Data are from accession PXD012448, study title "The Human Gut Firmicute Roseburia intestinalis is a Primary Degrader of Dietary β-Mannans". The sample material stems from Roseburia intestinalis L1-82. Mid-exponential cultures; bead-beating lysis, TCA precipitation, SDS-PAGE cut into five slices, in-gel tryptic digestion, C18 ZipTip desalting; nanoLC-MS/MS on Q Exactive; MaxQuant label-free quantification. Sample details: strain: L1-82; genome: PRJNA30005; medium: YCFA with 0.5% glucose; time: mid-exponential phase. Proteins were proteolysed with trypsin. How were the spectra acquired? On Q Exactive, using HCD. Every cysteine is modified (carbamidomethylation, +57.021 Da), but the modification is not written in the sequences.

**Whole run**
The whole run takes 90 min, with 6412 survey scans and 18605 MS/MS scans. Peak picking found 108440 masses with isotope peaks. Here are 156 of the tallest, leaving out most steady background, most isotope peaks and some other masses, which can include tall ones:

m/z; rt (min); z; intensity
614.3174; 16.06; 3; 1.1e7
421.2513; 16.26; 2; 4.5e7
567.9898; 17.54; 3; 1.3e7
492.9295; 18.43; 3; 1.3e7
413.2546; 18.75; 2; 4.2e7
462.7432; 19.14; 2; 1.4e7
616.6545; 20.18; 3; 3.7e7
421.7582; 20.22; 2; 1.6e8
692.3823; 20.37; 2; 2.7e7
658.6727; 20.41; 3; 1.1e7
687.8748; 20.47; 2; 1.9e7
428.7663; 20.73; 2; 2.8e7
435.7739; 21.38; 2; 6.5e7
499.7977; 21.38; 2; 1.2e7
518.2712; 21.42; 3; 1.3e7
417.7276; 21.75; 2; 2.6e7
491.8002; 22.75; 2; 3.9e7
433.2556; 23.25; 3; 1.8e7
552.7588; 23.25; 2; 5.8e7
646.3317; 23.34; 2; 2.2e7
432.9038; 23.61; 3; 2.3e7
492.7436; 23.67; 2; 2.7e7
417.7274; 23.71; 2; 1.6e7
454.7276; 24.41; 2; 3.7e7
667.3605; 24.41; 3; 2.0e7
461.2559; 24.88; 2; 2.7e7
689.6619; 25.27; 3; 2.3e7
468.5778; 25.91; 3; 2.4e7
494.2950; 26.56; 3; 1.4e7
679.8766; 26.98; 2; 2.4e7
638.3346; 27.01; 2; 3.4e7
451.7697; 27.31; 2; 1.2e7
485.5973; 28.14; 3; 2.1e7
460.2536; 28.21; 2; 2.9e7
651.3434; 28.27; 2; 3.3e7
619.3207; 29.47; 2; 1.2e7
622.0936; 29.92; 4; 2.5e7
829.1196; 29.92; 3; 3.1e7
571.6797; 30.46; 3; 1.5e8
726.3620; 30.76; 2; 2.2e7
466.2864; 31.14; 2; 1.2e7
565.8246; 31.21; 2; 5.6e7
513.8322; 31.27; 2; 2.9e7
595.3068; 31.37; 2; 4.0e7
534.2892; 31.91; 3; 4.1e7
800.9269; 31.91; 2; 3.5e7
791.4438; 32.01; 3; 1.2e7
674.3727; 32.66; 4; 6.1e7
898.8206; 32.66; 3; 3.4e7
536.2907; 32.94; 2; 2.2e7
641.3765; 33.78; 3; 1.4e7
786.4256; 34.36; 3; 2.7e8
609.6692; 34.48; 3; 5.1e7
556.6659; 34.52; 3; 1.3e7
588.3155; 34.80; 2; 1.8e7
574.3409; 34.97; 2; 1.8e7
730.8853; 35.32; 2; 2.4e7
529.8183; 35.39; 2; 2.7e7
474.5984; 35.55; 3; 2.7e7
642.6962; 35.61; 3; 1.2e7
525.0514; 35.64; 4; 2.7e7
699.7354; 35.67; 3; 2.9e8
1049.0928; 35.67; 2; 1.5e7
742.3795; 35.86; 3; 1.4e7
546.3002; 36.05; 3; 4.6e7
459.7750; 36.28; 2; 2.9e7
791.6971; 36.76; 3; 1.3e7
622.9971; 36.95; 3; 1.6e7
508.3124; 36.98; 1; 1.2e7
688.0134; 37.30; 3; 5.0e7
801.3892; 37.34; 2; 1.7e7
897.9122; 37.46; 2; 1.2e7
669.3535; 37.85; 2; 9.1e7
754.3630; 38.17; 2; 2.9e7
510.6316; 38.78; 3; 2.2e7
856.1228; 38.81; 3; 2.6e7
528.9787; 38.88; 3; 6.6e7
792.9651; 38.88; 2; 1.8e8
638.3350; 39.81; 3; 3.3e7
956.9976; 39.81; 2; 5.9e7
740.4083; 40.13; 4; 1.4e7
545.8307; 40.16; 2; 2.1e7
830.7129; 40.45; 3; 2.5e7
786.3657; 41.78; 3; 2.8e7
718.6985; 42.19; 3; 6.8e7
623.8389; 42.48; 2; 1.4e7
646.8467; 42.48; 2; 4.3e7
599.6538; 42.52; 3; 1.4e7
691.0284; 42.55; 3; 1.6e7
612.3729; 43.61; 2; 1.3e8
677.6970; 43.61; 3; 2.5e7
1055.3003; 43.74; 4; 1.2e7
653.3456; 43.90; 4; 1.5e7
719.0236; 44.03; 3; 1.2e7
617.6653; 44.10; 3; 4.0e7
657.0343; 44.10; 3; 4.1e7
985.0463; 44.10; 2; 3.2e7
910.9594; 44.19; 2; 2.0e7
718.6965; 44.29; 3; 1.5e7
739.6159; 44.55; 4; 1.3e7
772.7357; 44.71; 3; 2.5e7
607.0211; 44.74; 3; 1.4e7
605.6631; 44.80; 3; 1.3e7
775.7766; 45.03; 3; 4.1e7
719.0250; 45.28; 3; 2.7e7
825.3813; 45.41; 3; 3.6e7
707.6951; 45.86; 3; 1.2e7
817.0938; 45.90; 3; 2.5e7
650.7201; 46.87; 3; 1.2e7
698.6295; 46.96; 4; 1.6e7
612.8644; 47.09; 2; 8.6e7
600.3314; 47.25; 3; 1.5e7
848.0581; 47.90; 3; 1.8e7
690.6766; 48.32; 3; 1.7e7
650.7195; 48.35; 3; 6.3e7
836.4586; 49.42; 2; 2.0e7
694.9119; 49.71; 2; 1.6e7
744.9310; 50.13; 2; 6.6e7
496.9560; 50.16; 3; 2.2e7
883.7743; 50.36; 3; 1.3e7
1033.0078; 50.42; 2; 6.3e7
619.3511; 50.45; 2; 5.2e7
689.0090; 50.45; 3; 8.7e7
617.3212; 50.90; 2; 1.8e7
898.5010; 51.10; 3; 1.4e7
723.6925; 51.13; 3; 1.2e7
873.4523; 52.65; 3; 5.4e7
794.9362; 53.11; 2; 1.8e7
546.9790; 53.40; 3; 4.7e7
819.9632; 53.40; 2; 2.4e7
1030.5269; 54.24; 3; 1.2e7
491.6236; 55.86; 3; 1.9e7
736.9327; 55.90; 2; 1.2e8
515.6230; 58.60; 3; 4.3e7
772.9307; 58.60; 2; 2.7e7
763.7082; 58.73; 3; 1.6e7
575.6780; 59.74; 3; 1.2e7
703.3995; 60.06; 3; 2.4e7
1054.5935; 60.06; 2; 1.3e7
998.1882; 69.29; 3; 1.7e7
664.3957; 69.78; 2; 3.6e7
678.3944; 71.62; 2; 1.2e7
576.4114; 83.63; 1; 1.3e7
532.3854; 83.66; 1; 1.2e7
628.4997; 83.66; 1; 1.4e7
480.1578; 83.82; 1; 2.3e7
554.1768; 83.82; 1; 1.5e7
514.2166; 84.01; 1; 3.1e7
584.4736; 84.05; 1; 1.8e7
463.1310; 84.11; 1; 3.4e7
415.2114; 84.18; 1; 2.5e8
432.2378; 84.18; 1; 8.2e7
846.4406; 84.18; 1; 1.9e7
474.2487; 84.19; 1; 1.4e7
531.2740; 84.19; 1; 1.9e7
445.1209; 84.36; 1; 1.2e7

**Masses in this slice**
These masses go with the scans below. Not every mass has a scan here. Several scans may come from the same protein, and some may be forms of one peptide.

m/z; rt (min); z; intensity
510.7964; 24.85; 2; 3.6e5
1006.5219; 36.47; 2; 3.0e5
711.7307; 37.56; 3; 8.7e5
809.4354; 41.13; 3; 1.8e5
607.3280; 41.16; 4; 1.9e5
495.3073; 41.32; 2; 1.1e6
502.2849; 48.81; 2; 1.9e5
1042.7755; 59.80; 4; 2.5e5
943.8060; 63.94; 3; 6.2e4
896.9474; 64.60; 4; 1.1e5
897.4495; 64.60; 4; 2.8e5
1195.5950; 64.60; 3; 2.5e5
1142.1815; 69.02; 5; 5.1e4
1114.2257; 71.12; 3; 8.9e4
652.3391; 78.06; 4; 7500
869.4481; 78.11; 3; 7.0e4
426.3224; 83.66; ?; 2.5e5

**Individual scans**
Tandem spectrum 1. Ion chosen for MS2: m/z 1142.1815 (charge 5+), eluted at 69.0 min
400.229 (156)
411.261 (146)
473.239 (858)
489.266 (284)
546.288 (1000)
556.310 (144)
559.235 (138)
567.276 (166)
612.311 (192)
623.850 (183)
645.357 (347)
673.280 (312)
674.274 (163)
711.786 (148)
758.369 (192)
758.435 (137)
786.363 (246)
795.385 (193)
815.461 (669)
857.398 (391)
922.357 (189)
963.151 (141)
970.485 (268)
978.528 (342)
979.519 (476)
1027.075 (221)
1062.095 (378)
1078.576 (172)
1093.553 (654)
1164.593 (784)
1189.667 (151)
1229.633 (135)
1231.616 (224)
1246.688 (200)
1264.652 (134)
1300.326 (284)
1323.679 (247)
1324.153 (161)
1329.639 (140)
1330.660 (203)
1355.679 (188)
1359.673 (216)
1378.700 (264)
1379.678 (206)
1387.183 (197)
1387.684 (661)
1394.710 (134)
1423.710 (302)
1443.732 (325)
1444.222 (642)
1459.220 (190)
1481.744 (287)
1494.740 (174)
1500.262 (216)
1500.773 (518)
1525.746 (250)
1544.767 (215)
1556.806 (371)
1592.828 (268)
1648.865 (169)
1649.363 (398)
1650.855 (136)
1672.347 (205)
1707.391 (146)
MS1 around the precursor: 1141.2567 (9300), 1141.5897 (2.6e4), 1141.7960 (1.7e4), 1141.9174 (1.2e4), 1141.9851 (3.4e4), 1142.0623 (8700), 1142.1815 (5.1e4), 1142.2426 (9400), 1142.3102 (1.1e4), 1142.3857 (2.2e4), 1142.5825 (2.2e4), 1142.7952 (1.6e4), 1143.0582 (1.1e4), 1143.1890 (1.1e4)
Ranking: no peptide assigned

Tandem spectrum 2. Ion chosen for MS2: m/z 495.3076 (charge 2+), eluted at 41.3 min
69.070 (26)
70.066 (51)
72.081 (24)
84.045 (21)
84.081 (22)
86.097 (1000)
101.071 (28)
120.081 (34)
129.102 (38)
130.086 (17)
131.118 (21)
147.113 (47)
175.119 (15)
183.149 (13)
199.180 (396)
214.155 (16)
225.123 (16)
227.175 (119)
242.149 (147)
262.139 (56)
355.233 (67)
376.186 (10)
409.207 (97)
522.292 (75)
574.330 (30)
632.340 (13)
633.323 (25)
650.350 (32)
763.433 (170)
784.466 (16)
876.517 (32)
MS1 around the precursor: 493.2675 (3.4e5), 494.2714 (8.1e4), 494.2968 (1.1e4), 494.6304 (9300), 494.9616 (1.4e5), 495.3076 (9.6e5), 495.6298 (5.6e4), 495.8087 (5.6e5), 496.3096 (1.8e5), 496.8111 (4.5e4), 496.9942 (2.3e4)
Ranking:
1. IILQIFDK: almost certain, 99%
Protein: Ion-translocating oxidoreductase complex subunit C (rnfC, C7GDH5)
Explained peaks: 147.113 y1, 262.139 y2, 409.207 y3, 522.292 y4, 650.350 y5, 763.433 y6, 876.517 y7, 227.175 b2, 129.102 y1-18, 130.086 y1-17, 632.340 y5-18, 633.323 y5-17, 199.180 a2, 214.155 int LQ-28, 242.149 int LQ, 355.233 int ILQ, 376.186 int IFD, 84.045 immonium Q-17, 84.081 immonium K-17, 86.097 immonium L/I, 101.071 immonium Q, 120.081 immonium F

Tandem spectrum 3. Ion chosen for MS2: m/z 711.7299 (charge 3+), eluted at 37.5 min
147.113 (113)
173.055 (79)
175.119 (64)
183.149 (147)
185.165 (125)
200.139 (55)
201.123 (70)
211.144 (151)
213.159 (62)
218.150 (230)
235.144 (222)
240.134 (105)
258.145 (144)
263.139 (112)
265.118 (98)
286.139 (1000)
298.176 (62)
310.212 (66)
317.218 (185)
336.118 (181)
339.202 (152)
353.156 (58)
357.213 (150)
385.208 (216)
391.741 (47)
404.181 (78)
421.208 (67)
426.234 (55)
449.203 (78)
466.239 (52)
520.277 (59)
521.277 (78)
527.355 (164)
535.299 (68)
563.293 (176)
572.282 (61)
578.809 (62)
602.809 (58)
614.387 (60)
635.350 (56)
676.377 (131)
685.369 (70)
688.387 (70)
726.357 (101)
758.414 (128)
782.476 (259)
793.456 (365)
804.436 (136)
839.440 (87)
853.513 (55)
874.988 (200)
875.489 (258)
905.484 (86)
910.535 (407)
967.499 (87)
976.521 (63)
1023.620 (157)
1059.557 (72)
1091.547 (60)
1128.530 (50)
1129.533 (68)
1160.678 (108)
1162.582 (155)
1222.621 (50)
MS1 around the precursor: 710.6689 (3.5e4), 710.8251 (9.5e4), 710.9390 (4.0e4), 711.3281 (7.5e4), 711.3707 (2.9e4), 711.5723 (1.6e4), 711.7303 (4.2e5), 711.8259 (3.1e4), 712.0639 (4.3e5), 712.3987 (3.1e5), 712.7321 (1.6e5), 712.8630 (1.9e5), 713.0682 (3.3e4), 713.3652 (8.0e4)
Ranking:
1. GDLVYPLSQHIGAPASPIVAK: almost certain, 99%
Protein: Ion-translocating oxidoreductase complex subunit C (rnfC, C7GDH5)
Explained peaks: 147.113 y1, 218.150 y2, 317.218 y3, 527.355 y5, 614.387 y6, 782.476 y8, 391.741 y8^2, 853.513 y9, 910.535 y10, 1023.620 y11, 1160.678 y12, 688.387 y14^2, 793.456 y16^2, 874.988 y17^2, 173.055 b2, 286.139 b3, 385.208 b4, 758.414 b7, 200.139 y2-18, 201.123 y2-17, 258.145 a3, 357.213 a4, 183.149 int PL-28, 185.165 int LV-28, 211.144 int PL, 213.159 int LV, 235.144 int VY-28, 240.134 int APA, 263.139 int VY, 298.176 int PLS, 310.212 int PIV, 339.202 int IGAP, 353.156 int SQH, 426.234 int PLSQ, 466.239 int LSQH, 563.293 int PLSQH, 676.377 int PLSQHI, 875.489 y17^2 isotope

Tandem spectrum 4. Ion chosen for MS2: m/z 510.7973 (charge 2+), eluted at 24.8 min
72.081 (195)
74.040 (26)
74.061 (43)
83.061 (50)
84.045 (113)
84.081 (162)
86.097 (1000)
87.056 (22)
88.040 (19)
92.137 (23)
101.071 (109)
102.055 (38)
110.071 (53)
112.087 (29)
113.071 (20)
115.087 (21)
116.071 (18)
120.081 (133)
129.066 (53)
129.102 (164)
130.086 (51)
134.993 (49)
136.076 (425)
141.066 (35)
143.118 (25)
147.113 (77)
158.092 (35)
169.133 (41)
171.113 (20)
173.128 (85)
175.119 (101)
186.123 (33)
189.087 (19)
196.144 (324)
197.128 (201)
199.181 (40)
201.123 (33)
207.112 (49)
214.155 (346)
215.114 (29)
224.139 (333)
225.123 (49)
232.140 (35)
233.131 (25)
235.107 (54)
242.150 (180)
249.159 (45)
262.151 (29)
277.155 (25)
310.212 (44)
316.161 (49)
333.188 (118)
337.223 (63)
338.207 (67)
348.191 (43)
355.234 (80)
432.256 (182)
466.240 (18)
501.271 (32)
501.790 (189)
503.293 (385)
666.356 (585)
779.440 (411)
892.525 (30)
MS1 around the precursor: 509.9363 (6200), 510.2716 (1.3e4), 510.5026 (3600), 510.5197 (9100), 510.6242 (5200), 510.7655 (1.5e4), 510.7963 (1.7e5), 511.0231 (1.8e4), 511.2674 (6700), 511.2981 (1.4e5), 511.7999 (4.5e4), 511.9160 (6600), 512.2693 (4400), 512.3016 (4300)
Ranking:
1. QLIYAVTGR: almost certain, 99%
Protein: Ion-translocating oxidoreductase complex subunit C (rnfC, C7GDH5)
Explained peaks: 175.119 y1, 232.140 y2, 333.188 y3, 432.256 y4, 503.293 y5, 666.356 y6, 779.440 y7, 892.525 y8, 242.150 b2, 355.234 b3, 158.092 y1-17, 215.114 y2-17, 316.161 y3-17, 224.139 b2-18, 225.123 b2-17, 337.223 b3-18, 338.207 b3-17, 501.271 b4-17, 101.071 a1, 214.155 a2, 501.790 precursor-18^2, 143.118 int AV-28, 171.113 int AV, 173.128 int VT-28, 201.123 int VT, 207.112 int YA-28, 235.107 int YA, 249.159 int IY-28, 277.155 int IY, 348.191 int IYA, 72.081 immonium V, 74.061 immonium T, 84.045 immonium Q-17, 86.097 immonium L/I, 112.087 immonium R-17, 136.076 immonium Y

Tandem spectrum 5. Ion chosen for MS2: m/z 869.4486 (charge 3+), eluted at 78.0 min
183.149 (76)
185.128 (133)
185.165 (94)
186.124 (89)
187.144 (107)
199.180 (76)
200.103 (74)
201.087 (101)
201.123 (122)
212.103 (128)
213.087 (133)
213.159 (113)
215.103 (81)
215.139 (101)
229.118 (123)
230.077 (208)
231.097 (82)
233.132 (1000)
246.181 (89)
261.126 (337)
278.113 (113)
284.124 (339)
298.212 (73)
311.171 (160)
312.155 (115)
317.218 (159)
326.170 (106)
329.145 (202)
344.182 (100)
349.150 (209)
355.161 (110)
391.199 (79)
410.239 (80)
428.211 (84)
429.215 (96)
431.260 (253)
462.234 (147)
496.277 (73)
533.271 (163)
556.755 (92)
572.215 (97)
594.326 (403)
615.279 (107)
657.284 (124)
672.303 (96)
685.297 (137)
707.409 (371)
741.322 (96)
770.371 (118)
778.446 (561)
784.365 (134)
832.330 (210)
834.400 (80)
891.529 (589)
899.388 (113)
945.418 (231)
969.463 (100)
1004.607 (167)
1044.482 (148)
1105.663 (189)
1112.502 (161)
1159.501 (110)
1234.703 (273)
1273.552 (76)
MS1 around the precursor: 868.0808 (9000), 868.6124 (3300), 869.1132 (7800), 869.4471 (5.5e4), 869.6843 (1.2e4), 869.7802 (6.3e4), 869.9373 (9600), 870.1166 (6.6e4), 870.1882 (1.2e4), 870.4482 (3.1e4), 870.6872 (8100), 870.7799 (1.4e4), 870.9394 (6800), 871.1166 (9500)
Ranking:
1. M(ox)LPADAGCIVDNVETIIAIYNAVK: almost certain, 99%
Protein: Ion-translocating oxidoreductase complex subunit C (rnfC, C7GDH5)
Explained peaks: 246.181 y2, 317.218 y3, 431.260 y4, 594.326 y5, 707.409 y6, 778.446 y7, 891.529 y8, 1004.607 y9, 1105.663 y10, 1234.703 y11, 261.126 b2, 429.215 b4, 615.279 b6, 672.303 b7, 832.330 b8, 945.418 b9, 1044.482 b10, 1159.501 b11, 1273.552 b12, 233.132 a2, 185.128 int IA, 185.165 int IV-28, 187.144 int TI-28, 201.123 int VE-28, 213.087 int ET-18, 213.159 int IV, 215.103 int VD, 215.139 int TI, 229.118 int VE, 230.077 int DN, 231.097 int ET, 278.113 int YN, 284.124 int PAD, 298.212 int IIA, 326.170 int ETI-18, 329.145 int VDN, 344.182 int ETI, 349.150 int YNA, 355.161 int PADA, 391.199 int IYN, 428.211 int VDNV, 462.234 int AIYN, 572.215 int PADAGC

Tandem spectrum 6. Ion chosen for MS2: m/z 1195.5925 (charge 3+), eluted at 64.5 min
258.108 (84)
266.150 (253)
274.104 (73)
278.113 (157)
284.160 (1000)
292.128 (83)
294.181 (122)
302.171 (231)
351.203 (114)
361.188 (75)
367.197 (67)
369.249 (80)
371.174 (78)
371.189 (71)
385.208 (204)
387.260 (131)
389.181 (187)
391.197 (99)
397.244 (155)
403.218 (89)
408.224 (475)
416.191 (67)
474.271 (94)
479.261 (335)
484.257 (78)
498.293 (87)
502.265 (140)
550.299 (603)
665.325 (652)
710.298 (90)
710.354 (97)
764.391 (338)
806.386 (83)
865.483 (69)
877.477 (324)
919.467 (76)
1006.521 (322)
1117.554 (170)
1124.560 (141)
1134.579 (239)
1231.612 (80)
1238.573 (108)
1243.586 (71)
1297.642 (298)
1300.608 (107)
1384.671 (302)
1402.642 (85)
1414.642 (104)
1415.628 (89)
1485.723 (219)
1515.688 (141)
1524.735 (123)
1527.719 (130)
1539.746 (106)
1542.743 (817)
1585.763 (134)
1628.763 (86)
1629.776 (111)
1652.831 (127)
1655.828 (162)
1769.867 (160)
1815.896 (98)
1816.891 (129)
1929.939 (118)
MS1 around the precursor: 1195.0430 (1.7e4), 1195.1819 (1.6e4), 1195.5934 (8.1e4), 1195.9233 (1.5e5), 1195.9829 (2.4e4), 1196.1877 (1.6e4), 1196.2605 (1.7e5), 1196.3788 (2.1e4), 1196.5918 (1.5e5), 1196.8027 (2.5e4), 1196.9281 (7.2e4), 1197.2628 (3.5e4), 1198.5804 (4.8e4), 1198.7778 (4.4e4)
Ranking:
1. ISTITGDAVEHPGNFLYNIGTSYQELVDAAGGFK: almost certain, 99%
Protein: Ion-translocating oxidoreductase complex subunit C (rnfC, C7GDH5)
Explained peaks: 294.181 y2, 351.203 y3, 408.224 y4, 479.261 y5, 550.299 y6, 665.325 y7, 764.391 y8, 877.477 y9, 1006.521 y10, 1134.579 y11, 1297.642 y12, 1384.671 y13, 1485.723 y14, 1542.743 y15, 1655.828 y16, 1769.867 y17, 1585.763 y30^2, 302.171 b3, 1124.560 b11, 1539.746 b15, 1652.831 b16, 1815.896 b17, 1929.939 b18, 391.197 y4-17, 1117.554 y11-17, 1524.735 y15-18, 284.160 b3-18, 397.244 b4-18, 498.293 b5-18, 258.108 int QE, 274.104 int TGD, 278.113 int YN, 292.128 int YQ, 403.218 int STIT, 416.191 int PGNF, 1816.891 b17 isotope

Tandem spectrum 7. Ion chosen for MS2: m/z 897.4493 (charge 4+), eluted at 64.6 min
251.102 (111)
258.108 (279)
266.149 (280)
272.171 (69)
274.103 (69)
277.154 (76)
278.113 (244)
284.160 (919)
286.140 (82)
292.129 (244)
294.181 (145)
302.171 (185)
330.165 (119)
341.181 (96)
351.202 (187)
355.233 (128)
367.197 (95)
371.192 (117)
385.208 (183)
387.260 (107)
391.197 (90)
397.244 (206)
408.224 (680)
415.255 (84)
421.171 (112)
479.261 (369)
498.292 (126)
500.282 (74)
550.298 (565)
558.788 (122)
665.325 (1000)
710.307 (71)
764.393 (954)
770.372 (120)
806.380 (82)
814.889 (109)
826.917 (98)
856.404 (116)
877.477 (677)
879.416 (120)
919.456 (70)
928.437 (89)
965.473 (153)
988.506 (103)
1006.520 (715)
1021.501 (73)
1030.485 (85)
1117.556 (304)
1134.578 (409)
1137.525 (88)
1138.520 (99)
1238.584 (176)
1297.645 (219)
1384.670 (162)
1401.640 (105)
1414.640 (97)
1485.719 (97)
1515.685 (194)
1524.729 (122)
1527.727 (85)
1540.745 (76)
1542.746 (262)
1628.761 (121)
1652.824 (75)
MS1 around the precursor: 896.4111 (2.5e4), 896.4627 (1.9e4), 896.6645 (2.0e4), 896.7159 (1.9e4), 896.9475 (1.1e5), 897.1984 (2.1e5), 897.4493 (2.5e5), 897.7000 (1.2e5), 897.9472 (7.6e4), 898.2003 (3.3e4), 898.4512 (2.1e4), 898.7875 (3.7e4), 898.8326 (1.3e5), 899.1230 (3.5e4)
Ranking:
1. ISTITGDAVEHPGNFLYNIGTSYQELVDAAGGFK as its M+2 isotope: almost certain, 98%
Protein: Ion-translocating oxidoreductase complex subunit C (rnfC, C7GDH5)
Explained peaks: 294.181 y2, 351.202 y3, 408.224 y4, 479.261 y5, 550.298 y6, 665.325 y7, 764.393 y8, 877.477 y9, 1006.520 y10, 1134.578 y11, 1297.645 y12, 1384.670 y13, 1485.719 y14, 1542.746 y15, 302.171 b3, 415.255 b4, 770.372 b15^2, 1652.824 b16, 826.917 b16^2, 965.473 b18^2, 277.154 y2-17, 391.197 y4-17, 988.506 y10-18, 1117.556 y11-17, 558.788 y11-18^2, 1524.729 y15-18, 284.160 b3-18, 397.244 b4-18, 498.292 b5-18, 387.260 a4, 251.102 int SY, 258.108 int QE, 274.103 int TGD, 278.113 int YN, 286.140 int DAV, 292.129 int YQ, 371.192 int QEL, 421.171 int YQE

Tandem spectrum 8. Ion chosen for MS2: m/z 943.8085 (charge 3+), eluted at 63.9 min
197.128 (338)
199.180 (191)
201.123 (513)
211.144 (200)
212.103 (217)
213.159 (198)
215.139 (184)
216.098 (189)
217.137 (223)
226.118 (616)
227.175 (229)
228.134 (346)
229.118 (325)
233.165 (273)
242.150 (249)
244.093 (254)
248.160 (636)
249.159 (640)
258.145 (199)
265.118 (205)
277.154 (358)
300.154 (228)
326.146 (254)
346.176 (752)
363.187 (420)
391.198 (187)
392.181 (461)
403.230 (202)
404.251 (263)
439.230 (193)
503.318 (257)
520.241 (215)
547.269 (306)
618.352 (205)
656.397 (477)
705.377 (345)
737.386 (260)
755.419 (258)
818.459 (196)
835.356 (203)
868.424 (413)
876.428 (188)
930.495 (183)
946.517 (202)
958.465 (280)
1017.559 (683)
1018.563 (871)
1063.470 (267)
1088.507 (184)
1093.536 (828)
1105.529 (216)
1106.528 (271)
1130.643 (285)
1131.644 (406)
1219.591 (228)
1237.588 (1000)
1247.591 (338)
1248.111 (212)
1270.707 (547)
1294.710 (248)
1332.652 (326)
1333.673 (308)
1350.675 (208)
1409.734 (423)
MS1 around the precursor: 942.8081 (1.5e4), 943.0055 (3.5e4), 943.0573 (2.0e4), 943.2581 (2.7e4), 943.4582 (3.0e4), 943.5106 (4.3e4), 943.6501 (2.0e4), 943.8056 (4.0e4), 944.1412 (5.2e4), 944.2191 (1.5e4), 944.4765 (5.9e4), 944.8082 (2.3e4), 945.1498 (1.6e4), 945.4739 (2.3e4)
Ranking:
1. LYNEPNNLFVAGFIGSPQMNFIDTK: almost certain, 99%
Protein: Trehalose import ATP-binding protein SugC (sugC, A0AAQ2Z8B9)
Explained peaks: 248.160 y2, 363.187 y3, 737.386 y6, 868.424 y7, 1093.536 y9, 547.269 y9^2, 1237.588 y11, 1350.675 y12, 277.154 b2, 391.198 b3, 520.241 b4, 958.465 b8, 1105.529 b9, 1332.652 b12, 1219.591 y11-18, 1088.507 b9-17, 249.159 a2, 228.134 int VAG, 258.145 int IGS, 326.146 int PNN, 439.230 int PNNL, 1106.528 b9 isotope

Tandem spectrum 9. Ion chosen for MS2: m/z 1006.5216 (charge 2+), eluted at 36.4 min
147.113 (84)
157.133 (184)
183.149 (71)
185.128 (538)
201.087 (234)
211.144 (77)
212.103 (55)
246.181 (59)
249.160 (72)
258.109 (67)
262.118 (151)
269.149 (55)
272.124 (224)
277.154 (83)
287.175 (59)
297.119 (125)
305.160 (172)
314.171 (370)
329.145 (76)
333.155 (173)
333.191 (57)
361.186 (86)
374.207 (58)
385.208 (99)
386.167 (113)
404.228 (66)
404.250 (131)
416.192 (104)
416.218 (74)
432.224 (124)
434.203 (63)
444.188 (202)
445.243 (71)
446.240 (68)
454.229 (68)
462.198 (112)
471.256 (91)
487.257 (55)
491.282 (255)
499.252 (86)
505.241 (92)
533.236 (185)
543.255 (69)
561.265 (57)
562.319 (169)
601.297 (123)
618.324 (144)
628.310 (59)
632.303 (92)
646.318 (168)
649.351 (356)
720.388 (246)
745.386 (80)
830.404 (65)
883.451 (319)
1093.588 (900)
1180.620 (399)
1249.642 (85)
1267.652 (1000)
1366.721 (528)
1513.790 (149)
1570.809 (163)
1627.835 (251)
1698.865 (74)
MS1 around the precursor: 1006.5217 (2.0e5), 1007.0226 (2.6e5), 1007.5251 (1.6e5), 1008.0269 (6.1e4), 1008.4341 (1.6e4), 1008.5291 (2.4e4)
Ranking:
1. IAEAGGFVSSPIYASASGTVK: almost certain, 99%
Protein: Ion-translocating oxidoreductase complex subunit C (rnfC, C7GDH5)
Explained peaks: 147.113 y1, 246.181 y2, 404.250 y4, 491.282 y5, 562.319 y6, 649.351 y7, 720.388 y8, 883.451 y9, 1093.588 y11, 1180.620 y12, 1267.652 y13, 1366.721 y14, 1513.790 y15, 1570.809 y16, 1627.835 y17, 1698.865 y18, 185.128 b2, 314.171 b3, 385.208 b4, 499.252 b6, 646.318 b7, 745.386 b8, 1249.642 y13-18, 628.310 b7-18, 157.133 a2, 471.256 a6, 618.324 a7, 183.149 int PI-28, 201.087 int AE, 211.144 int PI, 249.160 int IY-28, 258.109 int EAG, 262.118 int GGF, 272.124 int AEA, 277.154 int IY, 329.145 int AEAG, 333.155 int AGGF, 361.186 int GGFV, 374.207 int PIY, 445.243 int PIYA

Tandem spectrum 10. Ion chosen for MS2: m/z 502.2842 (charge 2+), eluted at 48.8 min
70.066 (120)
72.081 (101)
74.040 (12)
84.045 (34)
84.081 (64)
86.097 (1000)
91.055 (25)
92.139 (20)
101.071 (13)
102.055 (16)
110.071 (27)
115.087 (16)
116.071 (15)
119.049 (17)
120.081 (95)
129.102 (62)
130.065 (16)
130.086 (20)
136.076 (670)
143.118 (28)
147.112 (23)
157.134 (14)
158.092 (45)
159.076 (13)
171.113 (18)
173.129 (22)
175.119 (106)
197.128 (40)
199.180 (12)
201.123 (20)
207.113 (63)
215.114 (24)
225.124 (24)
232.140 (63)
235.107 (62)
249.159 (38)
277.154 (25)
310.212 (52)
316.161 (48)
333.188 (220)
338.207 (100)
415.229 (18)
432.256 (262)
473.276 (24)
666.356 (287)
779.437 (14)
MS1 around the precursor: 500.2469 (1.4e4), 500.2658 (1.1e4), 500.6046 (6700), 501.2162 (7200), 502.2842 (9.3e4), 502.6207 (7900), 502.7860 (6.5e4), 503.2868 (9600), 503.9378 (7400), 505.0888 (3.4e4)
Against scan 4, the neutral mass is about 17.03 Da lighter. The peaks in common include scan 4's y1, y2, y3, y4, y6 and y7. Moved by the same mass: scan 4's b2 to 225.124, b3 to 338.207.
Ranking:
1. (pyro)-QLIYAVTGR: almost certain, 99%
Protein: Ion-translocating oxidoreductase complex subunit C (rnfC, C7GDH5)
Explained peaks: 175.119 y1, 232.140 y2, 333.188 y3, 432.256 y4, 666.356 y6, 779.437 y7, 225.124 b2, 338.207 b3, 158.092 y1-17, 215.114 y2-17, 316.161 y3-17, 415.229 y4-17, 207.113 b2-18, 84.045 a1, 197.128 a2, 310.212 a3, 143.118 int AV-28, 159.076 int TG, 171.113 int AV, 173.129 int VT-28, 201.123 int VT, 235.107 int YA, 249.159 int IY-28, 277.154 int IY, 72.081 immonium V, 86.097 immonium L/I, 101.071 immonium Q, 136.076 immonium Y

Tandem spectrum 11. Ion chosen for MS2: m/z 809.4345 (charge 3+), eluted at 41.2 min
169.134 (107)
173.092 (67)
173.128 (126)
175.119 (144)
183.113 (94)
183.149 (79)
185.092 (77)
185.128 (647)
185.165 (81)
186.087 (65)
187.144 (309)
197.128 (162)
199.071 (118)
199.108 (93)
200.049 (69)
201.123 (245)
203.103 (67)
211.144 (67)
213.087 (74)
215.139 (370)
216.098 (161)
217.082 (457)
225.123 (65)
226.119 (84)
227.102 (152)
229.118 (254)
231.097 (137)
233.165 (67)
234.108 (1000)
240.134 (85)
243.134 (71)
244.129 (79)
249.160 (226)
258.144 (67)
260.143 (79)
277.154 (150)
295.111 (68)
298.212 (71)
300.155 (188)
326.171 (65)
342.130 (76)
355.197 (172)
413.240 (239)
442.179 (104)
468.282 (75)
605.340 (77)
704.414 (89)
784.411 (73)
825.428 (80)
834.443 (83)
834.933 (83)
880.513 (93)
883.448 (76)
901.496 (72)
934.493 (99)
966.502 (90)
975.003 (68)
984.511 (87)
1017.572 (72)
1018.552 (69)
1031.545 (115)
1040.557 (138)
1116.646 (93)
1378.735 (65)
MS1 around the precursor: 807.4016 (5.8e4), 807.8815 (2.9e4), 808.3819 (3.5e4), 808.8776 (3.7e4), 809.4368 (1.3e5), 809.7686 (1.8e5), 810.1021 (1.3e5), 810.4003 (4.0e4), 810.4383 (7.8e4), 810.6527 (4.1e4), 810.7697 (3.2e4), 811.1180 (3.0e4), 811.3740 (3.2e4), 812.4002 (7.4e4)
Ranking:
1. LAIDPEKIHVFDKETELTITN: highly likely, 90%
Protein: Trehalose import ATP-binding protein SugC (sugC, A0AAQ2Z8B9)
Explained peaks: 234.108 y2, 185.128 b2, 298.212 b3, 413.240 b4, 880.513 b8, 1017.572 b9, 1116.646 b10, 1378.735 b12, 1040.557 b18^2, 216.098 y2-18, 217.082 y2-17, 300.155 int AID, 326.171 int IDP, 342.130 int DPE, 355.197 int PEK, 468.282 int PEKI, 605.340 int PEKIH, 704.414 int PEKIHV

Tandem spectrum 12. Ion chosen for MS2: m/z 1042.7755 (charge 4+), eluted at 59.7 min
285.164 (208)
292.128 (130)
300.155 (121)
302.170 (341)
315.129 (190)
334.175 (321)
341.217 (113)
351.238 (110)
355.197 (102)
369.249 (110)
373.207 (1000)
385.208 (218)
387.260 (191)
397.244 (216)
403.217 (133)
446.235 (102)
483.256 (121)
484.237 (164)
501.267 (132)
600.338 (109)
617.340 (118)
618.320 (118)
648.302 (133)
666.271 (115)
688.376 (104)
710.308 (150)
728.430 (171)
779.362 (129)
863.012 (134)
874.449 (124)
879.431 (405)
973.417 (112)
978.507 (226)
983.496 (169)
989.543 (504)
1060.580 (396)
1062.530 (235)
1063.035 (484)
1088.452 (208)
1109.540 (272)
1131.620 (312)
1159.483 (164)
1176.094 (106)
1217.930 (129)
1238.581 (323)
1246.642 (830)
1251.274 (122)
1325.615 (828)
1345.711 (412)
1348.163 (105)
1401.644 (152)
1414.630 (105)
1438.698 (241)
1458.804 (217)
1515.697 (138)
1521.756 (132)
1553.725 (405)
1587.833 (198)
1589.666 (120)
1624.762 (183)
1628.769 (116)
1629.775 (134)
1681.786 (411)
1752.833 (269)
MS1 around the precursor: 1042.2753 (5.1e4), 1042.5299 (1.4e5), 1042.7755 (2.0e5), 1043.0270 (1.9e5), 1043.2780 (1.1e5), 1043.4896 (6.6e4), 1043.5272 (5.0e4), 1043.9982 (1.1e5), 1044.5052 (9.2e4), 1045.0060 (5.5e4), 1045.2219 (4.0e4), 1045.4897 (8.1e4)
Ranking:
1. ISTITGDAVEHPGNFLYNIGTSYQELVDAAGGFKVQPEK as its M+2 isotope: more likely than not, 80%
2. ISTITGDAVEHPGN(deam)FLYNIGTSYQELVDAAGGFKVQPEK as its M+1 isotope: less likely, 10%
The extra dalton could be deamidation or an isotope peak.
Protein: Ion-translocating oxidoreductase complex subunit C (rnfC, C7GDH5)
Explained peaks (best match): 373.207 y3, 501.267 y4, 600.338 y5, 728.430 y6, 989.543 y9, 1060.580 y10, 1131.620 y11, 1246.642 y12, 1345.711 y13, 1458.804 y14, 1587.833 y15, 983.496 y18^2, 1062.530 y20^2, 1176.094 y22^2, 1521.756 y28^2, 1251.274 y35^3, 302.170 b3, 355.197 y3-18, 483.256 y4-18, 484.237 y4-17, 397.244 b4-18, 292.128 int YQ, 300.155 int AVE, 315.129 int DAAG, 403.217 int STIT, 1063.035 y20^2 isotope

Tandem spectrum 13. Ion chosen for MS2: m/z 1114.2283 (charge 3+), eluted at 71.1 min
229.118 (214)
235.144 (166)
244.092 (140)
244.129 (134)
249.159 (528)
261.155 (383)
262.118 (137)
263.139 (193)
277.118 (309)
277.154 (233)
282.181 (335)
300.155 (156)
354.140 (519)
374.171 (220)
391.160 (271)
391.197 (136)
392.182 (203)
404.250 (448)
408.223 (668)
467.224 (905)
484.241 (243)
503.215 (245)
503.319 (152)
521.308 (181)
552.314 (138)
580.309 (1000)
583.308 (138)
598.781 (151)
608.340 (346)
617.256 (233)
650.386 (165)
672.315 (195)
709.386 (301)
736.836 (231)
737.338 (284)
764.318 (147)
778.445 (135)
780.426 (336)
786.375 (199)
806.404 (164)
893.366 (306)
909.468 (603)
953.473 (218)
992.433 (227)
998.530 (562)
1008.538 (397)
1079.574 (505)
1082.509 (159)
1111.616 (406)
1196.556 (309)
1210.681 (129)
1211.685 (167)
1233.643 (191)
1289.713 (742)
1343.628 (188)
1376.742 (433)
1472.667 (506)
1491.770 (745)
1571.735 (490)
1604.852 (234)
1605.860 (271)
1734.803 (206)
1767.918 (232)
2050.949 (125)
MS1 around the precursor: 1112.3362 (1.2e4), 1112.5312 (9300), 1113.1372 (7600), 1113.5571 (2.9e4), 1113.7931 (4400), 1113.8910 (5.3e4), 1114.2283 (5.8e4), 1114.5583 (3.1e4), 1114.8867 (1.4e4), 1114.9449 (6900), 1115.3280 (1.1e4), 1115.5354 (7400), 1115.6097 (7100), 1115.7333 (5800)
Ranking: no reliable match

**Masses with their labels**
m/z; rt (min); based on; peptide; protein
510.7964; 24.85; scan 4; QLIYAVTGR; rnfC
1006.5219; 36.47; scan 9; IAEAGGFVSSPIYASASGTVK; rnfC
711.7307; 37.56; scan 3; GDLVYPLSQHIGAPASPIVAK; rnfC
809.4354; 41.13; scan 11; LAIDPEKIHVFDKETELTITN; sugC
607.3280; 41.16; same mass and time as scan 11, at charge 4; LAIDPEKIHVFDKETELTITN; sugC
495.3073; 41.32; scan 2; IILQIFDK; rnfC
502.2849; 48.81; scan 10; (pyro)-QLIYAVTGR; rnfC
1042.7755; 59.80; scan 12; ISTITGDAVEHPGNFLYNIGTSYQELVDAAGGFKVQPEK as its M+2 isotope (uncertain); rnfC
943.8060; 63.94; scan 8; LYNEPNNLFVAGFIGSPQMNFIDTK; sugC
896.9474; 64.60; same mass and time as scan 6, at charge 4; ISTITGDAVEHPGNFLYNIGTSYQELVDAAGGFK; rnfC
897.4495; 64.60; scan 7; ISTITGDAVEHPGNFLYNIGTSYQELVDAAGGFK as its M+2 isotope; rnfC
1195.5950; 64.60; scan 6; ISTITGDAVEHPGNFLYNIGTSYQELVDAAGGFK; rnfC
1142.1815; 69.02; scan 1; unknown; -
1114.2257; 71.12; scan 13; unknown; -
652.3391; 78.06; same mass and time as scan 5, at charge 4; M(ox)LPADAGCIVDNVETIIAIYNAVK; rnfC
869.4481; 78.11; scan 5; M(ox)LPADAGCIVDNVETIIAIYNAVK; rnfC
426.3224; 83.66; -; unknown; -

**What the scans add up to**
- Scans 2, 3, 4, 5, 6, 7, 9, 10 and 12: 7 peptides of Ion-translocating oxidoreductase complex subunit C (rnfC, C7GDH5). These scans cover residues 31-51, 61-81, 189-196, 240-248, 254-277 and 286-324 of its 441 residues.
- Scans 8 and 11: 2 peptides of Trehalose import ATP-binding protein SugC (sugC, A0AAQ2Z8B9). These scans cover residues 222-246 and 350-370 of its 370 residues.